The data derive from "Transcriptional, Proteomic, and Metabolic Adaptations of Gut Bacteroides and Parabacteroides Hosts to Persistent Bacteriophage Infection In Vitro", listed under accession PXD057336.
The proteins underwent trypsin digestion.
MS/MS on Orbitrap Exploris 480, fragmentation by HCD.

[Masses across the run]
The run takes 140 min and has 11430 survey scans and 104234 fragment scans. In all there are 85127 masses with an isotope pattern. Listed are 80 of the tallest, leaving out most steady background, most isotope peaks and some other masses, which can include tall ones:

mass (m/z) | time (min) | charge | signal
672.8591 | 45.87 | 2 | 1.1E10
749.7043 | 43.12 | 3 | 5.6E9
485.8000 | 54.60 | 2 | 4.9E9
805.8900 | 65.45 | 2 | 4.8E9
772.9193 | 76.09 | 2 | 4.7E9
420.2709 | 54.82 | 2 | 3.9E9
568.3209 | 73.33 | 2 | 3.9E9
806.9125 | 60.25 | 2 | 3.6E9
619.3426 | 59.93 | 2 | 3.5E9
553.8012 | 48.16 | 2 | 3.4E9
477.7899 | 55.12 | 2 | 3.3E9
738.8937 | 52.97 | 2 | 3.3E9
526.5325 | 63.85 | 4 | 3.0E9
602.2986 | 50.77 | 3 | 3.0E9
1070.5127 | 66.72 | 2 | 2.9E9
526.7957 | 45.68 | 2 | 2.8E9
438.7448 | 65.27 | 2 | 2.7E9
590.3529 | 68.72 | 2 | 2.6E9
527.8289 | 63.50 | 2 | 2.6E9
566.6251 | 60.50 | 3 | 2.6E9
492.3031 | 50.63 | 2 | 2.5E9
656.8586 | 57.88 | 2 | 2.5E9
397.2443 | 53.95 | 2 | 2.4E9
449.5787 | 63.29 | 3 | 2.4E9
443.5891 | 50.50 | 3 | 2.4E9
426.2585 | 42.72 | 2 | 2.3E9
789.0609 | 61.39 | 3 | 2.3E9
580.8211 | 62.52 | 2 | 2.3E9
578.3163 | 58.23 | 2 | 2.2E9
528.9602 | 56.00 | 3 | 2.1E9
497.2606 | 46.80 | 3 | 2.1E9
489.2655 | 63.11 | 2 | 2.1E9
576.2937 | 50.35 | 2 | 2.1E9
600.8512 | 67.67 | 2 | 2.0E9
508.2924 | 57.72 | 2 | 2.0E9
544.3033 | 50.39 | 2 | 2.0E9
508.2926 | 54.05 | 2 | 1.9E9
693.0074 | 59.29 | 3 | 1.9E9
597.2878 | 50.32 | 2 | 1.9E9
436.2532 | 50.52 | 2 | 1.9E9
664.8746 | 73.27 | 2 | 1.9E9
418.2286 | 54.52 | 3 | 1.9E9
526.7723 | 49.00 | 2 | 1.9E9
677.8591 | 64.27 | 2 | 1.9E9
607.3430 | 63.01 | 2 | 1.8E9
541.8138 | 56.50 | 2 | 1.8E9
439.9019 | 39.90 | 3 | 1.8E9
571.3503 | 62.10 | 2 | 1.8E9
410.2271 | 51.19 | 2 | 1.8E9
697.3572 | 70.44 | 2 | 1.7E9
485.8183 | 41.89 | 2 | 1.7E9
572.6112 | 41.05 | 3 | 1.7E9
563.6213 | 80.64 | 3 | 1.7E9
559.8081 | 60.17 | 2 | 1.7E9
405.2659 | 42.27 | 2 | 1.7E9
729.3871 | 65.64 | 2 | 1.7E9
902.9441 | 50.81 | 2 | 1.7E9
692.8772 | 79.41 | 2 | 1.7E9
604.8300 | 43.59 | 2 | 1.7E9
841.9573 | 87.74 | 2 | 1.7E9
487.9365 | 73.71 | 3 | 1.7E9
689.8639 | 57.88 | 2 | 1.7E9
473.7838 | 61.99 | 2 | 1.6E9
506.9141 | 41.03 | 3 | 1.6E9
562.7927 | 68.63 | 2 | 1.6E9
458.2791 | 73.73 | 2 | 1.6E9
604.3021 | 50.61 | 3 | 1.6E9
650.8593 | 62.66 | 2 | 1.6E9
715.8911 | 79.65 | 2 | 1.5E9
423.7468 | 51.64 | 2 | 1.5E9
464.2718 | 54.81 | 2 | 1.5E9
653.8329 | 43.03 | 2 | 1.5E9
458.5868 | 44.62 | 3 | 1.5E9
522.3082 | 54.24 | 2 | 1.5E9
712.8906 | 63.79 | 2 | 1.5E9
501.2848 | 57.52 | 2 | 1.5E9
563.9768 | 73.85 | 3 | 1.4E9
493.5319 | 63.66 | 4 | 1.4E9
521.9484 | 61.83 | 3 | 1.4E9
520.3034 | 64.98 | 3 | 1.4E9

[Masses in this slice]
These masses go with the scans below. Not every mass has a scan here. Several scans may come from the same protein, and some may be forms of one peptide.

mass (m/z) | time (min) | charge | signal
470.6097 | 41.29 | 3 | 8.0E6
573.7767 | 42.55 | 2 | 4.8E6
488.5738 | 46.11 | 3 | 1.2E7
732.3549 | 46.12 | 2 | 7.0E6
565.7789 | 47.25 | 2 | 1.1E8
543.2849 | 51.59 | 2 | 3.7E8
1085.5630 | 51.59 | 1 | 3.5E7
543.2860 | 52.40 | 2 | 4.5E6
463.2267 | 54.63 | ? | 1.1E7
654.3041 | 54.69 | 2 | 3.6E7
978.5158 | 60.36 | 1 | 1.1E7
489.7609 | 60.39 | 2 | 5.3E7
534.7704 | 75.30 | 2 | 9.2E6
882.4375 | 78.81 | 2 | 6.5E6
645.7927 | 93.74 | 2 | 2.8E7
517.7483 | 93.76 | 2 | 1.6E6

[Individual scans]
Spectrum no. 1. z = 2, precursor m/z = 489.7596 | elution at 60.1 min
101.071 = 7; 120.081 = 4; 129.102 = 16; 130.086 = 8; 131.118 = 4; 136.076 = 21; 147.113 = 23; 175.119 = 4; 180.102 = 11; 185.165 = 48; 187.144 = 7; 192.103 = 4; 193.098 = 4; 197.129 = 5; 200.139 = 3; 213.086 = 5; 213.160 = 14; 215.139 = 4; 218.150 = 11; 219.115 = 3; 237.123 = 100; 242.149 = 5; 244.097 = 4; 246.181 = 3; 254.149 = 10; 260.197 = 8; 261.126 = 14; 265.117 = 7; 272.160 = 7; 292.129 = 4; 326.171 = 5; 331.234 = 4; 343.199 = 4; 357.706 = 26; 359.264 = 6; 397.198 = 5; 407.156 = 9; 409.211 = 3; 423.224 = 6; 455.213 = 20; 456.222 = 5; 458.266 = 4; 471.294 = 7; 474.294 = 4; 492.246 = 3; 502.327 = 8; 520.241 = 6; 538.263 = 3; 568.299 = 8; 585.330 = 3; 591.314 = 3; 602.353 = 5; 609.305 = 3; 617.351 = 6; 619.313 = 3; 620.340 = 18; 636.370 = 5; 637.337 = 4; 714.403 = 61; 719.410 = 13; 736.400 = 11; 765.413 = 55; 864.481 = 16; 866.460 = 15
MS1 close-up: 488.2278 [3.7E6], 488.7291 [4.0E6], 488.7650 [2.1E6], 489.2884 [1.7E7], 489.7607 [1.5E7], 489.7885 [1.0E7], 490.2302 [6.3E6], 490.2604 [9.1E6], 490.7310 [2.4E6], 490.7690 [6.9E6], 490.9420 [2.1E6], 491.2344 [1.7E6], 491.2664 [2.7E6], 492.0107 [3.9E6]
Assignment: TYPDLEIK, near certain
Ions assigned:
  147.113 y1
  260.197 y2
  502.327 y4
  617.351 y5
  714.403 y6
  357.706 y6²⁺
  265.117 b2
  129.102 y1-H2O
  130.086 y1-NH3
  237.123 a2
  326.171 int(PDL)
  455.213 int(PDLE)
  568.299 int(PDLEI)
  136.076 immonium Y

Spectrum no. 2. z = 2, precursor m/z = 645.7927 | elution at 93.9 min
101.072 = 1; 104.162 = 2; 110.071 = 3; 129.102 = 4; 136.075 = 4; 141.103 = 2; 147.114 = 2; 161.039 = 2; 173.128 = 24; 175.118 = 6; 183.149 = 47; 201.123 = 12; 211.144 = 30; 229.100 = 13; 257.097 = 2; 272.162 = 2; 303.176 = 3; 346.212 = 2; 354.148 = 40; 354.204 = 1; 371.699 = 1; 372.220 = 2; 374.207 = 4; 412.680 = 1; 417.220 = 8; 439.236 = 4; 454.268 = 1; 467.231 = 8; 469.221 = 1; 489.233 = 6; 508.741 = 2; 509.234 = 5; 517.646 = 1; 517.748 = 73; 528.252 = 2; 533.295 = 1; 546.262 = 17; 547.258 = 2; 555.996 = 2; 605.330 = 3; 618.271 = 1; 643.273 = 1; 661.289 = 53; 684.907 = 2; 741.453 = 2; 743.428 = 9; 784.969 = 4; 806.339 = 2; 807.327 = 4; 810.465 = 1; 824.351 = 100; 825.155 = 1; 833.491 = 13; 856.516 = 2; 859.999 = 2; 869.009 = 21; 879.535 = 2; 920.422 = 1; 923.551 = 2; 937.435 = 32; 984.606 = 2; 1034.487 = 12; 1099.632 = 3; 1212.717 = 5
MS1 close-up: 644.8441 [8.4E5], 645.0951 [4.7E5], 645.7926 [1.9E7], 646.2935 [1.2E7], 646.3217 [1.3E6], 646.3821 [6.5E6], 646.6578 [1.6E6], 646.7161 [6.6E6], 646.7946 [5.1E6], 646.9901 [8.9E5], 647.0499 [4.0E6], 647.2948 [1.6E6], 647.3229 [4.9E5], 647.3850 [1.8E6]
Assignment: C[Pyro-carbamidomethyl]IPLYDENQR, likely
Ions assigned:
  175.118 y1
  303.176 y2
  417.220 y3
  546.262 y4
  661.289 y5
  824.351 y6
  412.680 y6²⁺
  937.435 y7
  469.221 y7²⁺
  1034.487 y8
  517.748 y8²⁺
  257.097 b2
  354.148 b3
  467.231 b4
  528.252 y4-H2O
  643.273 y5-H2O
  806.339 y6-H2O
  807.327 y6-NH3
  508.741 y8-H2O²⁺
  509.234 y8-NH3²⁺
  229.100 a2
  439.236 a4
  183.149 int(IP-CO)
  211.144 int(IP)
  374.207 int(PLY)
  489.233 int(PLYD)
  618.271 int(PLYDE)
  101.072 immonium Q
  136.075 immonium Y

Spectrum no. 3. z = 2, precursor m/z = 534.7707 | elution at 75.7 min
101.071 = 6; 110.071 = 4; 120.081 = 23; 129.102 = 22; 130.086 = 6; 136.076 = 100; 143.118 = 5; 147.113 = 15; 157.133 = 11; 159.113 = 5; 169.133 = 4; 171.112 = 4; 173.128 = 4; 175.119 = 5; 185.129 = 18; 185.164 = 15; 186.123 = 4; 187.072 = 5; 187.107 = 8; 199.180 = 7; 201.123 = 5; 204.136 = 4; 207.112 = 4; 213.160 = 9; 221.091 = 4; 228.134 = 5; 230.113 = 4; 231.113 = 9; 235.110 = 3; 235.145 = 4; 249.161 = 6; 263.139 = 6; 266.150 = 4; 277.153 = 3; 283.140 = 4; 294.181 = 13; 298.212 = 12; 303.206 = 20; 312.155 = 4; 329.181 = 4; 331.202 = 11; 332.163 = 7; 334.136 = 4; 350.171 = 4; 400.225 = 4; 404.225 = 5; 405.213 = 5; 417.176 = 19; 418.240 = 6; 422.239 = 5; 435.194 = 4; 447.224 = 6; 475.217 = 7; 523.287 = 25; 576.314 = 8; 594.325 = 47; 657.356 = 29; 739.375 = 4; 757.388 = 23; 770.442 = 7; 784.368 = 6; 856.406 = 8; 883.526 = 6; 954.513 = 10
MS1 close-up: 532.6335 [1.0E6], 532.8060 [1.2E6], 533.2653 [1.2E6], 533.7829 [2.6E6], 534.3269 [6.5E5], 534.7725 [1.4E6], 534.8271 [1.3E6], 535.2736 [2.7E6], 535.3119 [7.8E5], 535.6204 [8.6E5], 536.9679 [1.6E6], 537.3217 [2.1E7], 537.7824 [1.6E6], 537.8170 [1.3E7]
Assignment: [Gln->pyro-Glu]-QSLYATQFK, near certain
Ions assigned:
  147.113 y1
  294.181 y2
  422.239 y3
  523.287 y4
  594.325 y5
  757.388 y6
  312.155 b3
  475.217 b4
  129.102 y1-H2O
  130.086 y1-NH3
  277.153 y2-NH3
  405.213 y3-NH3
  576.314 y5-H2O
  739.375 y6-H2O
  447.224 a4
  173.128 int(SL-CO)
  201.123 int(SL)
  207.112 int(YA-CO)
  230.113 int(TQ)
  235.110 int(YA)
  101.071 immonium Q
  120.081 immonium F
  136.076 immonium Y
Probably mixed in: LALLPENIGK [z=2] - b2 185.129, y2 204.136, b3 298.212, y6 657.356, y7 770.442, y8 883.526

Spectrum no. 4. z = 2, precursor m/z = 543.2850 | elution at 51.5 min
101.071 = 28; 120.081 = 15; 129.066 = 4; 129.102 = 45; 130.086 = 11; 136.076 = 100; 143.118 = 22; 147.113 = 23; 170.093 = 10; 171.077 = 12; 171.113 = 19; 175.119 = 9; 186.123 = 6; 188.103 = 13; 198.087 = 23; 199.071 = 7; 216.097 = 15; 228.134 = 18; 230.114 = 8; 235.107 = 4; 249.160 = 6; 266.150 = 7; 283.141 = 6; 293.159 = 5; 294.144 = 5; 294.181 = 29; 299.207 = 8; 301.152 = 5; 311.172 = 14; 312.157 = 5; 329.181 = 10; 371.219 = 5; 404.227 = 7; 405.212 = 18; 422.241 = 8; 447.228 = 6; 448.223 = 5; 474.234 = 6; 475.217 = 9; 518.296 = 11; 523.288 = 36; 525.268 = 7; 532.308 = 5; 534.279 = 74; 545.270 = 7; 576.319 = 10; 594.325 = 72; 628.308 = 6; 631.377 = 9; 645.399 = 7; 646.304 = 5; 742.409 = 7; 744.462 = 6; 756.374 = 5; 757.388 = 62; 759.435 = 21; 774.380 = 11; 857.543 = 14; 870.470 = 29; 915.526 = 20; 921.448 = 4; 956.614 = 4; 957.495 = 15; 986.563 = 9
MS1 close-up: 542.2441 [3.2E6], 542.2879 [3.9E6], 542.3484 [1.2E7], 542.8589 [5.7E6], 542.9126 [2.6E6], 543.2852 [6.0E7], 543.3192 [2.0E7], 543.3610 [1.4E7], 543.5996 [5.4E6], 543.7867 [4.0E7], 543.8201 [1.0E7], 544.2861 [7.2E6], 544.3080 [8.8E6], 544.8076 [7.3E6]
Against scan 3, the neutral mass is about 17.03 Da heavier. Shared peaks include that scan's y1, y2, y3, y4, y5 and y6. Shifted by that mass: that scan's b3 to 329.181.
Assignment: QSLYATQFK, near certain
Ions assigned:
  147.113 y1
  294.181 y2
  422.241 y3
  523.288 y4
  594.325 y5
  757.388 y6
  870.470 y7
  216.097 b2
  329.181 b3
  129.102 y1-H2O
  130.086 y1-NH3
  404.227 y3-H2O
  405.212 y3-NH3
  576.319 y5-H2O
  198.087 b2-H2O
  199.071 b2-NH3
  311.172 b3-H2O
  312.157 b3-NH3
  474.234 b4-H2O
  475.217 b4-NH3
  545.270 b5-H2O
  774.380 b7-H2O
  921.448 b8-H2O
  101.071 a1
  188.103 a2
  534.279 prec-H2O²⁺
  230.114 int(TQ)
  235.107 int(YA)
  283.141 int(ATQ-H2O)
  301.152 int(ATQ)
  120.081 immonium F
  136.076 immonium Y
Probably mixed in: VAGVQIINSGK [z=2] - b2 171.113, b3 228.134, y5 518.296, y6 631.377, y7 759.435, y9 915.526, y10 986.563

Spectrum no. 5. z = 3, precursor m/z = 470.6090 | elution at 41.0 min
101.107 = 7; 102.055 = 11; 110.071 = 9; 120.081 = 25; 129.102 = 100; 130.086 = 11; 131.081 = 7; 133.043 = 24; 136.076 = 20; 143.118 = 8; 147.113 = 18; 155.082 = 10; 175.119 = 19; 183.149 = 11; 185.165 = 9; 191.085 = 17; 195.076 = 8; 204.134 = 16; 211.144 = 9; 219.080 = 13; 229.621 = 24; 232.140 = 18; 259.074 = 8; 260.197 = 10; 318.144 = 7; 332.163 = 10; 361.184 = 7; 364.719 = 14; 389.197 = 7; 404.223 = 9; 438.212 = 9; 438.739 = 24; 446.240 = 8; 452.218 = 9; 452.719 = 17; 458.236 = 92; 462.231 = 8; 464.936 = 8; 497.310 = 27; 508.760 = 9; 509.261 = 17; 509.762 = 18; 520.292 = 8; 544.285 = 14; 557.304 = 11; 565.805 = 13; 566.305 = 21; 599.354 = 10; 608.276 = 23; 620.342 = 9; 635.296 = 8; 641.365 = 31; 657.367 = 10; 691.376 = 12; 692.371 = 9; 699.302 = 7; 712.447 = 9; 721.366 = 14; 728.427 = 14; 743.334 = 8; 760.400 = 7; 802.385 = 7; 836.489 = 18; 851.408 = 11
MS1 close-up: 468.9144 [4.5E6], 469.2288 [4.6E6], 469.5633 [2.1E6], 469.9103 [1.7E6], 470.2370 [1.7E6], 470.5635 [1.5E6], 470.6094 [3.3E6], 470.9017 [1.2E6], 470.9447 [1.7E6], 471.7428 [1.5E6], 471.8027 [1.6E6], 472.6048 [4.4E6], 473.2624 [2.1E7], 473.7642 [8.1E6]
Assignment: KPGYKPIEPPVGK, near certain
Ions assigned:
  147.113 y1
  204.134 y2
  497.310 y5
  836.489 y8
  641.365 y12²⁺
  446.240 b4
  129.102 y1-H2O
  130.086 y1-NH3
  557.304 b5-NH3
  101.107 a1
  464.936 prec-NH3³⁺
  102.055 immonium E
  136.076 immonium Y
Probably mixed in: TKVYGAAC[Carbamidomethyl]VPEGR [z=3] - y1 175.119, y2 232.140, y3 361.184, y4 458.236, b6 620.342, b7 691.376, b8 851.408

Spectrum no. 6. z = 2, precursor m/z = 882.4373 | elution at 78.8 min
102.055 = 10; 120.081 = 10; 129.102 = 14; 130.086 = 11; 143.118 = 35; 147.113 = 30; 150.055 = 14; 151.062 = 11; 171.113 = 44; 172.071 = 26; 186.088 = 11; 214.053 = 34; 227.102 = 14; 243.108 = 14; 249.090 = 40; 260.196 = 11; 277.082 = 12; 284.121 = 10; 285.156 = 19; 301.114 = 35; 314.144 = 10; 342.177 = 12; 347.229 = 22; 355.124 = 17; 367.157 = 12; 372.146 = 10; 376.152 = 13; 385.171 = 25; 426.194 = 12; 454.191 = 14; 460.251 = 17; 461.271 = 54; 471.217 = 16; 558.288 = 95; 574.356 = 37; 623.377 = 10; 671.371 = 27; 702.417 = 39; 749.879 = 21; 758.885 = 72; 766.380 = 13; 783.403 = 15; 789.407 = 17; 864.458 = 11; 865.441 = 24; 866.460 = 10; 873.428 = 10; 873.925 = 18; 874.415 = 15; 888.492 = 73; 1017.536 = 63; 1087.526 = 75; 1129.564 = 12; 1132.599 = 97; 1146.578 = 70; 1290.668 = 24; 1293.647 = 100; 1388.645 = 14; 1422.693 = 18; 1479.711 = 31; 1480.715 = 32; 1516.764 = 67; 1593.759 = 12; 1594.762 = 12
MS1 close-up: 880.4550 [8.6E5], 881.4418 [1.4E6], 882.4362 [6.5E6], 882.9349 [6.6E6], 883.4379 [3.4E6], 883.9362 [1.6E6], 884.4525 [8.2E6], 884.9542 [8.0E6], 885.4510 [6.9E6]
Assignment: VANGEFEEWQINSIK, near certain
Ions assigned:
  147.113 y1
  260.196 y2
  347.229 y3
  461.271 y4
  574.356 y5
  702.417 y6
  888.492 y7
  1017.536 y8
  1146.578 y9
  1293.647 y10
  1422.693 y11
  1479.711 y12
  1593.759 y13
  171.113 b2
  285.156 b3
  342.177 b4
  471.217 b5
  129.102 y1-H2O
  130.086 y1-NH3
  454.191 b5-NH3
  143.118 a2
  873.428 prec-H2O²⁺
  873.925 prec-NH3²⁺
  172.071 int(NG)
  186.088 int(AN)
  243.108 int(ANG)
  301.114 int(NGE)
  102.055 immonium E
  120.081 immonium F
  1480.715 y12 iso1
  1594.762 y13 iso1
Probably mixed in: TM[Oxidation]PEGTPFVTLDGVER [z=2] - b2 249.090, y4 460.251, y7 789.407, y10 1132.599, y12 1290.668, y14 1516.764

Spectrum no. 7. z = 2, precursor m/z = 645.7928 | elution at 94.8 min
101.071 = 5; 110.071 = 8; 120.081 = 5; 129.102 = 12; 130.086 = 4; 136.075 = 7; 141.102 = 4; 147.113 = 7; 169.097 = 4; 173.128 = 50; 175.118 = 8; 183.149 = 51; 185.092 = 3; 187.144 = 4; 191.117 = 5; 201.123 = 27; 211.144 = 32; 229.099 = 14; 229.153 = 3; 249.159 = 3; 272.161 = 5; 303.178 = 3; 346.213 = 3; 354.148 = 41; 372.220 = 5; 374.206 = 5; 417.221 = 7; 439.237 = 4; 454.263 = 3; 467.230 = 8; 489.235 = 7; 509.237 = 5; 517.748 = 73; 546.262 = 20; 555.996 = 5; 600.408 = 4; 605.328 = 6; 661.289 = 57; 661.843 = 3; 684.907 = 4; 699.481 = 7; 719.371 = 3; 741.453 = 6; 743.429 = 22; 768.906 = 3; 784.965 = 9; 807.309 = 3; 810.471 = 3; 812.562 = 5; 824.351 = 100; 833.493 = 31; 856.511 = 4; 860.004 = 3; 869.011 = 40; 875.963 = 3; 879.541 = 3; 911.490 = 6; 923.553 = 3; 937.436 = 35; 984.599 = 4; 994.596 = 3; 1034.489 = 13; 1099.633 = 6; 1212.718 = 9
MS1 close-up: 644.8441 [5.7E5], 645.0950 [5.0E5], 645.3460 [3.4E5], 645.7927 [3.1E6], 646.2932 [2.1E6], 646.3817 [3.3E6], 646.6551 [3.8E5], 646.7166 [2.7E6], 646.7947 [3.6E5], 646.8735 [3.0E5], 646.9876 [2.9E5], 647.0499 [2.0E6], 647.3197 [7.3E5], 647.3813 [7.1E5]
Assignment: C[Pyro-carbamidomethyl]IPLYDENQR, likely
Ions assigned:
  175.118 y1
  303.178 y2
  417.221 y3
  546.262 y4
  661.289 y5
  824.351 y6
  937.436 y7
  1034.489 y8
  517.748 y8²⁺
  354.148 b3
  467.230 b4
  509.237 y8-NH3²⁺
  229.099 a2
  439.237 a4
  183.149 int(IP-CO)
  211.144 int(IP)
  374.206 int(PLY)
  489.235 int(PLYD)
  101.071 immonium Q
  136.075 immonium Y

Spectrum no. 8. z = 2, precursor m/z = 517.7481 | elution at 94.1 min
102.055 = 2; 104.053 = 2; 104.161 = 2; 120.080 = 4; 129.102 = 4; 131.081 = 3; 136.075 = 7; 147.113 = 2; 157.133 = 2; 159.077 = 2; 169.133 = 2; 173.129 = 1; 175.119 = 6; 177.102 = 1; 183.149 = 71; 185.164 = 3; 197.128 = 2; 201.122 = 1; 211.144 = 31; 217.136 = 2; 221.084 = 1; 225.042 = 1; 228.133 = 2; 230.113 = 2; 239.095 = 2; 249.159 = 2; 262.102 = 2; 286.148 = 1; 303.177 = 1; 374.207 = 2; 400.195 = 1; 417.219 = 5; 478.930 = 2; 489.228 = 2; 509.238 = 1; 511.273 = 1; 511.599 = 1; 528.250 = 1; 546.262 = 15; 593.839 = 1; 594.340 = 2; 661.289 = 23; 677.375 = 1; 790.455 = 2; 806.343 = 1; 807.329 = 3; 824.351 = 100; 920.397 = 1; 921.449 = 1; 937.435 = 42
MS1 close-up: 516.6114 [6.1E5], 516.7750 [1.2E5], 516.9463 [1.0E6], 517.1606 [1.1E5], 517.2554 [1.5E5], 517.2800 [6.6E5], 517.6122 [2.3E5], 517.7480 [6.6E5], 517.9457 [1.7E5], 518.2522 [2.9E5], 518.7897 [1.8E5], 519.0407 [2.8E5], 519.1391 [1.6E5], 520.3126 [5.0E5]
Assignment: PLYDENQR, near certain
Ions assigned:
  175.119 y1
  303.177 y2
  417.219 y3
  546.262 y4
  661.289 y5
  824.351 y6
  937.435 y7
  211.144 b2
  374.207 b3
  489.228 b4
  286.148 y2-NH3
  400.195 y3-NH3
  528.250 y4-H2O
  806.343 y6-H2O
  807.329 y6-NH3
  183.149 a2
  509.238 prec-NH3²⁺
  102.055 immonium E
  136.075 immonium Y

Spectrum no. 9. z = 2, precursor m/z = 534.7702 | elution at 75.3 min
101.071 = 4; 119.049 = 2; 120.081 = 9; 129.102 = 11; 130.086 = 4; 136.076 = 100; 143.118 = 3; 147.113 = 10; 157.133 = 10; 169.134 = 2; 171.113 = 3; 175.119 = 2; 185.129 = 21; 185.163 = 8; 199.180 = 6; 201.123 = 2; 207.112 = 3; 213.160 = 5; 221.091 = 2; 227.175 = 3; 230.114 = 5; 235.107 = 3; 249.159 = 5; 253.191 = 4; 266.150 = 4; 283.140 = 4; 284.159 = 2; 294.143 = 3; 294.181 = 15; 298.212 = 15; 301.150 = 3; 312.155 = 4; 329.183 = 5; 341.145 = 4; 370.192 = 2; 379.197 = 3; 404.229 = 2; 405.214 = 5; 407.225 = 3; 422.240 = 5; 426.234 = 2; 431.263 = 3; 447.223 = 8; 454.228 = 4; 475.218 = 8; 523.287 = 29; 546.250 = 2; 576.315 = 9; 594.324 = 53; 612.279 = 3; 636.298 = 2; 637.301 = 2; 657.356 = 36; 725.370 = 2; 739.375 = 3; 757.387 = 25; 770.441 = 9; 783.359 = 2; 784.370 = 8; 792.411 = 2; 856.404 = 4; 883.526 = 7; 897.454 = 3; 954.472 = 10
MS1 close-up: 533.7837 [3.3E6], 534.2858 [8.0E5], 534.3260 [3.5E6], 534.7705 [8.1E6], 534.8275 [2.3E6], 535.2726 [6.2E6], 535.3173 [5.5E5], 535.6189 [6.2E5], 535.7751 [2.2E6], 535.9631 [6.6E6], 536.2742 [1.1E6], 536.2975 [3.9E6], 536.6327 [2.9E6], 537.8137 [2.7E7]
The same precursor as scan 3 and at about the same time. The peaks in common include that scan's b3, b4, y1, y2, y3, y4, y5 and y6.
Assignment: [Gln->pyro-Glu]-QSLYATQFK, near certain
Ions assigned:
  147.113 y1
  294.181 y2
  422.240 y3
  523.287 y4
  594.324 y5
  757.387 y6
  379.197 y6²⁺
  312.155 b3
  475.218 b4
  546.250 b5
  129.102 y1-H2O
  130.086 y1-NH3
  404.229 y3-H2O
  405.214 y3-NH3
  576.315 y5-H2O
  739.375 y6-H2O
  370.192 y6-H2O²⁺
  294.143 b3-H2O
  284.159 a3
  447.223 a4
  201.123 int(SL)
  207.112 int(YA-CO)
  230.114 int(TQ)
  235.107 int(YA)
  283.140 int(ATQ-H2O)
  301.150 int(ATQ)
  101.071 immonium Q
  120.081 immonium F
  136.076 immonium Y
Probably mixed in: LALLPENIGK [z=2] - b2 185.129, b3 298.212, y4 431.263, y6 657.356, y7 770.441, y8 883.526

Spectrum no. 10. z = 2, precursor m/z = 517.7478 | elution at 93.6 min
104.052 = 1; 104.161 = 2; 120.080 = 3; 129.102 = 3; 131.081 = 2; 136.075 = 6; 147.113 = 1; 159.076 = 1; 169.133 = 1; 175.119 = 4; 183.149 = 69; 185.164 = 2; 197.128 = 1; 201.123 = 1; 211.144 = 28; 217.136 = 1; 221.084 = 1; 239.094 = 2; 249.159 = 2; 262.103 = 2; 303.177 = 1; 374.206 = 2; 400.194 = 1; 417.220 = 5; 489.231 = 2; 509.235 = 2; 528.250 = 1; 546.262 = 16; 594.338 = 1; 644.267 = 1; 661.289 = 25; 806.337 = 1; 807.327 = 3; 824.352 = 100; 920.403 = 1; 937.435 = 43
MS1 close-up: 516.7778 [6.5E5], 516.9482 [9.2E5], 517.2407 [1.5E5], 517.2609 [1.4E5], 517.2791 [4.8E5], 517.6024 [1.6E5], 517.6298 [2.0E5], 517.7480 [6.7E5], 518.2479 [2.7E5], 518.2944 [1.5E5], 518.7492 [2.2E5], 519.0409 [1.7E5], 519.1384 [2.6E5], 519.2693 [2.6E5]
Same precursor as scan 8 and at about the same time. Recurring here: scan 8's b4, y1, y2, y3, y4, y5, y6 and y7.
Assignment: PLYDENQR, near certain
Ions assigned:
  175.119 y1
  303.177 y2
  417.220 y3
  546.262 y4
  661.289 y5
  824.352 y6
  937.435 y7
  211.144 b2
  374.206 b3
  489.231 b4
  400.194 y3-NH3
  528.250 y4-H2O
  644.267 y5-NH3
  806.337 y6-H2O
  807.327 y6-NH3
  920.403 y7-NH3
  183.149 a2
  509.235 prec-NH3²⁺
  136.075 immonium Y

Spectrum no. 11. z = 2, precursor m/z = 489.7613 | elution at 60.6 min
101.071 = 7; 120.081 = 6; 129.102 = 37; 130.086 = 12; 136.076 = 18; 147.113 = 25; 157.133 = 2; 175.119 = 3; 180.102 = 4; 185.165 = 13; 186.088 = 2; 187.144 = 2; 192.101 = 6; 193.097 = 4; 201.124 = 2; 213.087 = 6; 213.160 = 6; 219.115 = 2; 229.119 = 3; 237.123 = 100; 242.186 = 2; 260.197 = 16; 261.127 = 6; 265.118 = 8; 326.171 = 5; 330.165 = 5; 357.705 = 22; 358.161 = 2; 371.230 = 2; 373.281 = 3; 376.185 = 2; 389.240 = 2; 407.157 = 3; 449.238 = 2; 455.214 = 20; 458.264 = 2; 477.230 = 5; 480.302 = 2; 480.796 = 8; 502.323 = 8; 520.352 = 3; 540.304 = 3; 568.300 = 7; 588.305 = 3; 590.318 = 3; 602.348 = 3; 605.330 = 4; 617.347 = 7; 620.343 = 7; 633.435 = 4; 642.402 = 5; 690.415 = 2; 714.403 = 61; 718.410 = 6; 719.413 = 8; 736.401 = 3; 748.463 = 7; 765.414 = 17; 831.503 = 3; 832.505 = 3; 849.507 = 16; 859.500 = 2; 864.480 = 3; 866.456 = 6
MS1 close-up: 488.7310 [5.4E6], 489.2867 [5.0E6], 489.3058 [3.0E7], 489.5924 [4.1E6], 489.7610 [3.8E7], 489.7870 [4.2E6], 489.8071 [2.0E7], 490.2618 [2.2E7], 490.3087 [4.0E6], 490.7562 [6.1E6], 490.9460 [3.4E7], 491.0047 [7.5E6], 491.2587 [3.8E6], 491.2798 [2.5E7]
Same precursor as scan 1 and at about the same time. Shared peaks include that scan's b2, y1, y2, y4, y5, y6 and y6²⁺.
Assignment: TYPDLEIK, near certain
Ions assigned:
  147.113 y1
  260.197 y2
  389.240 y3
  502.323 y4
  617.347 y5
  714.403 y6
  357.705 y6²⁺
  265.118 b2
  129.102 y1-H2O
  130.086 y1-NH3
  242.186 y2-H2O
  371.230 y3-H2O
  237.123 a2
  201.124 int(DL-CO)
  213.087 int(PD)
  229.119 int(DL)
  326.171 int(PDL)
  358.161 int(DLE)
  455.214 int(PDLE)
  568.300 int(PDLEI)
  136.076 immonium Y
Probably mixed in: KTDLFILK [z=2] - y3 373.281, b4 458.264, y4 520.352, b5 605.330, y5 633.435, b6 718.410, y6 748.463, b7 831.503, y7 849.507

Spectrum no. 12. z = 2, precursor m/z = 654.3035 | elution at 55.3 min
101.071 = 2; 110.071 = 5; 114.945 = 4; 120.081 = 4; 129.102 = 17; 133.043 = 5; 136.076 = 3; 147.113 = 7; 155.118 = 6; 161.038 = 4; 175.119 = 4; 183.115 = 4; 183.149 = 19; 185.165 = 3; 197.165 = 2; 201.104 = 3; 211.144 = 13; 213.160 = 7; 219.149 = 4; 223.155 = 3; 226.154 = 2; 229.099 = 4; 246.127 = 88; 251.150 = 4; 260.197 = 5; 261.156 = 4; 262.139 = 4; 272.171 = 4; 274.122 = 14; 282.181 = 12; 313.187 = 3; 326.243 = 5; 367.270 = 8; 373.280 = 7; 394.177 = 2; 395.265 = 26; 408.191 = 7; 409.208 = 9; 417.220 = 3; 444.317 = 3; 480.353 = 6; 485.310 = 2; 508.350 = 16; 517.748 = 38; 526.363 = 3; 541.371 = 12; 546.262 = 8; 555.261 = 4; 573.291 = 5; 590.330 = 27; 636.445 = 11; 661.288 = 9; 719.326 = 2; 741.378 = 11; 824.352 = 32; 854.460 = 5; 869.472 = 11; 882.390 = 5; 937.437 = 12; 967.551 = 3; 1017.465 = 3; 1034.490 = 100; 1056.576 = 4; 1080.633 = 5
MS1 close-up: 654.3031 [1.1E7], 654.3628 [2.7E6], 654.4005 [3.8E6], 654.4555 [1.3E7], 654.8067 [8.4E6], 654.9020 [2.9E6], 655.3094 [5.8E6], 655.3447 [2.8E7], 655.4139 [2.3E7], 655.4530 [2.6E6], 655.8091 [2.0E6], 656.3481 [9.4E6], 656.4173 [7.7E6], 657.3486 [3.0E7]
Compared with scan 8, this peptide measures about 273.11 Da heavier. The peaks in common include scan 8's y1, y3, y4, y5, y6 and y7.
Assignment: C[Carbamidomethyl]IPLYDENQR, near certain
Ions assigned:
  175.119 y1
  417.220 y3
  546.262 y4
  661.288 y5
  824.352 y6
  937.437 y7
  1034.490 y8
  517.748 y8²⁺
  274.122 b2
  1017.465 y8-NH3
  133.043 a1
  246.127 a2
  183.149 int(IP-CO)
  211.144 int(IP)
  101.071 immonium Q
  136.076 immonium Y

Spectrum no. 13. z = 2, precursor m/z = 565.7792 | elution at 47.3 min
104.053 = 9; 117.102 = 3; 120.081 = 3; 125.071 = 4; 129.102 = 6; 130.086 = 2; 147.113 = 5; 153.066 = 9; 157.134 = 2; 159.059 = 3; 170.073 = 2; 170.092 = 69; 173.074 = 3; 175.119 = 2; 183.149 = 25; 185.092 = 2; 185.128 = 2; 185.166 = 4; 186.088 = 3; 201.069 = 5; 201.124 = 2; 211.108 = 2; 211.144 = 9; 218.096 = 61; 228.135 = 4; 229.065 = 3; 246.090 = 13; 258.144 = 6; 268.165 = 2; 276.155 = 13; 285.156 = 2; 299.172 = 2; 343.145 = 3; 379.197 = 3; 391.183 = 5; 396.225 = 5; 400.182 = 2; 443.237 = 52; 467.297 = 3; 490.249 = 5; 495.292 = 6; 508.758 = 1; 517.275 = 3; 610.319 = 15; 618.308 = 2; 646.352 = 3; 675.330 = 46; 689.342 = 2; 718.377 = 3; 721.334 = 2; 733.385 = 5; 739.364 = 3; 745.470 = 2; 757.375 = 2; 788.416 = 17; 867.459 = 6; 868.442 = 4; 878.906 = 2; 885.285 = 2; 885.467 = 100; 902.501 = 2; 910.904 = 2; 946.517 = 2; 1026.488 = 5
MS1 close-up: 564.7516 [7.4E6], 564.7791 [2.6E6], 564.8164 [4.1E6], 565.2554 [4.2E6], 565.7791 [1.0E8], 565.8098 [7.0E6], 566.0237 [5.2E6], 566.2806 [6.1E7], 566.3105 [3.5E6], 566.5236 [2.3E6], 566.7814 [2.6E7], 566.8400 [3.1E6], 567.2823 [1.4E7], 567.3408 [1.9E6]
Assignment: NMPIGQVDEK, near certain
Ions assigned:
  147.113 y1
  276.155 y2
  391.183 y3
  490.249 y4
  618.308 y5
  675.330 y6
  788.416 y7
  885.467 y8
  443.237 y8²⁺
  508.758 y9²⁺
  246.090 b2
  343.145 b3
  129.102 y1-H2O
  130.086 y1-NH3
  258.144 y2-H2O
  867.459 y8-H2O
  868.442 y8-NH3
  229.065 b2-NH3
  218.096 a2
  183.149 int(PI-CO)
  186.088 int(GQ)
  211.144 int(PI)
  228.135 int(QV)
  268.165 int(PIG)
  285.156 int(GQV)
  299.172 int(IGQ)
  396.225 int(PIGQ)
  400.182 int(GQVD)
  495.292 int(PIGQV)
  610.319 int(PIGQVD)
  104.053 immonium M

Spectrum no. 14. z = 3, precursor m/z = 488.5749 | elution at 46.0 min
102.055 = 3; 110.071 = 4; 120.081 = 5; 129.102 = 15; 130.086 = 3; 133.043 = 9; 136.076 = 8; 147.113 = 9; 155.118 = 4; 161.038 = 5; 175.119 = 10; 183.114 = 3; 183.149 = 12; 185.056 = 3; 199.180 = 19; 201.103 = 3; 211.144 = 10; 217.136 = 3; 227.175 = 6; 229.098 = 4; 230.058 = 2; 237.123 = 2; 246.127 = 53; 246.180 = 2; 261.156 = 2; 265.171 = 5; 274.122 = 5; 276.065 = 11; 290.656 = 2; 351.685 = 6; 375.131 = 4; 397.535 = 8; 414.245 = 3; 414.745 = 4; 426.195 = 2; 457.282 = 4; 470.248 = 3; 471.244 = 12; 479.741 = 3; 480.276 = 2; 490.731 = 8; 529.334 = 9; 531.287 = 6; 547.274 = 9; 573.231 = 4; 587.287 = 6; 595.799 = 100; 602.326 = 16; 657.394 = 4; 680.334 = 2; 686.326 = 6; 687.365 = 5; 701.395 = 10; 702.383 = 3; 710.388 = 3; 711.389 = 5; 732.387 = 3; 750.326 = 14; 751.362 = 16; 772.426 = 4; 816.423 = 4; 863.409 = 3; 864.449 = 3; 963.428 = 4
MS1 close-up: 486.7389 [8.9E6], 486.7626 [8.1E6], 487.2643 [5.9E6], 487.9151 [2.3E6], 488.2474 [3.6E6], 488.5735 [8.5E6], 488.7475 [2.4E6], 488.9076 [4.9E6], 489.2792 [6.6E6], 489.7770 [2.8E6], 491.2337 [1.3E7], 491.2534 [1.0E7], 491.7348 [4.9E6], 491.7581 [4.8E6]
Against scan 12, the neutral mass is about 156.11 Da heavier. Shared peaks include scan 12's b2 and y1. Shifted by that mass, divided by the ion's charge: scan 12's y8²⁺ to 595.799 (y9²⁺ here).
Assignment: C[Carbamidomethyl]IPLYDENQRR, near certain
Ions assigned:
  175.119 y1
  351.685 y5²⁺
  490.731 y7²⁺
  547.274 y8²⁺
  595.799 y9²⁺
  397.535 y9³⁺
  274.122 b2
  963.428 y7-NH3
  587.287 y9-NH3²⁺
  133.043 a1
  246.127 a2
  183.149 int(IP-CO)
  211.144 int(IP)
  102.055 immonium E
  136.076 immonium Y

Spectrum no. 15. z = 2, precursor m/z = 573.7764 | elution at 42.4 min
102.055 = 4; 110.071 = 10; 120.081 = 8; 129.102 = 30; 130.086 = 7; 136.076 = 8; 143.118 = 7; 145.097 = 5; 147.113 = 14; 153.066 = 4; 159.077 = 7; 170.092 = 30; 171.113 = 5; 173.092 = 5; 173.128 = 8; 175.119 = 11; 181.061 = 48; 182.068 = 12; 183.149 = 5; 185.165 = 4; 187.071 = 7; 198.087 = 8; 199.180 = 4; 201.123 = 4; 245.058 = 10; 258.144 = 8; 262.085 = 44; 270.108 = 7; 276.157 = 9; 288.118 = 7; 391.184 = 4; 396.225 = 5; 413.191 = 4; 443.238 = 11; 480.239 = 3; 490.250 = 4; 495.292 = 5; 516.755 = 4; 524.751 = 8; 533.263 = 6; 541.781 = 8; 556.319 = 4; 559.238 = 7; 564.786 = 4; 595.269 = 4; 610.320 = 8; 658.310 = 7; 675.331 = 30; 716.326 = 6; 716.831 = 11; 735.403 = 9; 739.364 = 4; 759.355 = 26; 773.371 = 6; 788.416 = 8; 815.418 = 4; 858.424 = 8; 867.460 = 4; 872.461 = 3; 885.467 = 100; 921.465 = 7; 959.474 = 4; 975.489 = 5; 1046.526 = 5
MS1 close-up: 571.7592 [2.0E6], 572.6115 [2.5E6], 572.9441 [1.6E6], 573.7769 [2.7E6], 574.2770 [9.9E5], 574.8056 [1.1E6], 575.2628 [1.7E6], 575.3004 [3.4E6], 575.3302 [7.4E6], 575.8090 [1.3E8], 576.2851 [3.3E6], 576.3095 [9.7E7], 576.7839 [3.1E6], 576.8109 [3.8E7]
Against scan 13, the neutral mass is about 15.99 Da heavier. The peaks in common include that scan's y1, y2, y3, y4, y6, y7, y8 and y8²⁺. Shifted by that mass, divided by the ion's charge: scan 13's b2 to 262.085, y9²⁺ to 516.755.
Assignment: NM[Oxidation]PIGQVDEK, near certain
Ions assigned:
  147.113 y1
  276.157 y2
  391.184 y3
  490.250 y4
  675.331 y6
  788.416 y7
  885.467 y8
  443.238 y8²⁺
  516.755 y9²⁺
  262.085 b2
  129.102 y1-H2O
  130.086 y1-NH3
  258.144 y2-H2O
  658.310 y6-NH3
  867.460 y8-H2O
  198.087 b2-CH4SO
  245.058 b2-NH3
  541.781 prec-CH4SO²⁺
  396.225 int(PIGQ)
  495.292 int(PIGQV)
  610.320 int(PIGQVD)
  102.055 immonium E

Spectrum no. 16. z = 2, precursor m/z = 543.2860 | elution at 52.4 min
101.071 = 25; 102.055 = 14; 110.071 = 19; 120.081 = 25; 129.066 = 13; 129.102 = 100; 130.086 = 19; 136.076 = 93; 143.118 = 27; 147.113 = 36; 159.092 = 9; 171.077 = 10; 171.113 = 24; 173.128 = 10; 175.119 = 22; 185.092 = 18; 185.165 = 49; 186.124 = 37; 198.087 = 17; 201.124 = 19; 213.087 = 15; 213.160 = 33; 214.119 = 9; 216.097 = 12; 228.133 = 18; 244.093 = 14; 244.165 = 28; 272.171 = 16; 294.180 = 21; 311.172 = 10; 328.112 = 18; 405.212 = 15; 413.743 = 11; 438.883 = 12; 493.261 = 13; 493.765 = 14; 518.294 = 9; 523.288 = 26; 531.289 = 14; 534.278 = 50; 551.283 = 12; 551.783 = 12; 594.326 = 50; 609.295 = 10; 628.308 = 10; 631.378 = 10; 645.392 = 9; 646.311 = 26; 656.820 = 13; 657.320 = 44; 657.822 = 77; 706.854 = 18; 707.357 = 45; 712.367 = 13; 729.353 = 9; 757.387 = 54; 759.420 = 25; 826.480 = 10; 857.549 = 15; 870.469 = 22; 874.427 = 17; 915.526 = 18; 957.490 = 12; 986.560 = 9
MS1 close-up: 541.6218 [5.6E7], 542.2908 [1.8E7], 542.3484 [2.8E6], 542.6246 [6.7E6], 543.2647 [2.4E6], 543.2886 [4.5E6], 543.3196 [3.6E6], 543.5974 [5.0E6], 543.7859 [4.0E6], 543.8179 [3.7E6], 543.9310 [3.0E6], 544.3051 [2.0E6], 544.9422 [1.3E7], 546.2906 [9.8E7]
Same precursor as scan 4. Recurring here: that scan's b2, y1, y2, y4, y5, y6 and y7.
Assignment: QSLYATQFK, near certain
Ions assigned:
  147.113 y1
  294.180 y2
  523.288 y4
  594.326 y5
  757.387 y6
  870.469 y7
  957.490 y8
  216.097 b2
  129.102 y1-H2O
  130.086 y1-NH3
  405.212 y3-NH3
  198.087 b2-H2O
  311.172 b3-H2O
  646.311 b6-H2O
  101.071 a1
  534.278 prec-H2O²⁺
  120.081 immonium F
  136.076 immonium Y

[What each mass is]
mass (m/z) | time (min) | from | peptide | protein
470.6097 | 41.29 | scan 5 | KPGYKPIEPPVGK | Insulinase (Peptidase family M16) (A0A6N2SL58)
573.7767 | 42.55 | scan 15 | NM[Oxidation]PIGQVDEK | Insulinase (Peptidase family M16) (A0A6N2SL58)
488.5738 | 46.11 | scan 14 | C[Carbamidomethyl]IPLYDENQRR | Insulinase (Peptidase family M16) (A0A6N2SL58)
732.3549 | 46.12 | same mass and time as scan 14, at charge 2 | C[Carbamidomethyl]IPLYDENQRR | Insulinase (Peptidase family M16) (A0A6N2SL58)
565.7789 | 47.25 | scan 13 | NMPIGQVDEK | Insulinase (Peptidase family M16) (A0A6N2SL58)
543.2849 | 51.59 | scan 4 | QSLYATQFK | Insulinase (Peptidase family M16) (A0A6N2SL58)
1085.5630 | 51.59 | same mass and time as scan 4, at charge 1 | QSLYATQFK | Insulinase (Peptidase family M16) (A0A6N2SL58)
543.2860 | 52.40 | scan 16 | QSLYATQFK | Insulinase (Peptidase family M16) (A0A6N2SL58)
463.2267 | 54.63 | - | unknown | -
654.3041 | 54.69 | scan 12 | C[Carbamidomethyl]IPLYDENQR | Insulinase (Peptidase family M16) (A0A6N2SL58)
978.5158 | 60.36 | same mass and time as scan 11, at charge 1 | TYPDLEIK | Insulinase (Peptidase family M16) (A0A6N2SL58)
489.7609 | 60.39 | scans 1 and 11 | TYPDLEIK | Insulinase (Peptidase family M16) (A0A6N2SL58)
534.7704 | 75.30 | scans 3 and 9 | [Gln->pyro-Glu]-QSLYATQFK | Insulinase (Peptidase family M16) (A0A6N2SL58)
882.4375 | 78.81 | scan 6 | VANGEFEEWQINSIK | Insulinase (Peptidase family M16) (A0A6N2SL58)
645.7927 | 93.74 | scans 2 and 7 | C[Pyro-carbamidomethyl]IPLYDENQR (uncertain) | Insulinase (Peptidase family M16) (A0A6N2SL58), if the peptide is right
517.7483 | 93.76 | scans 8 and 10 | PLYDENQR | Insulinase (Peptidase family M16) (A0A6N2SL58)

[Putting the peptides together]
- Scans 1, 3, 4, 5, 6, 8, 9, 10, 11, 12, 13, 14, 15 and 16: 8 peptides of Insulinase (Peptidase family M16) (BILFYP9_01162, A0A6N2SL58, Bacteroides intestinalis). These scans cover residues 289-296, 373-383, 401-415 and 494-525 of its 966 residues. Scans 2 and 7 may belong here too.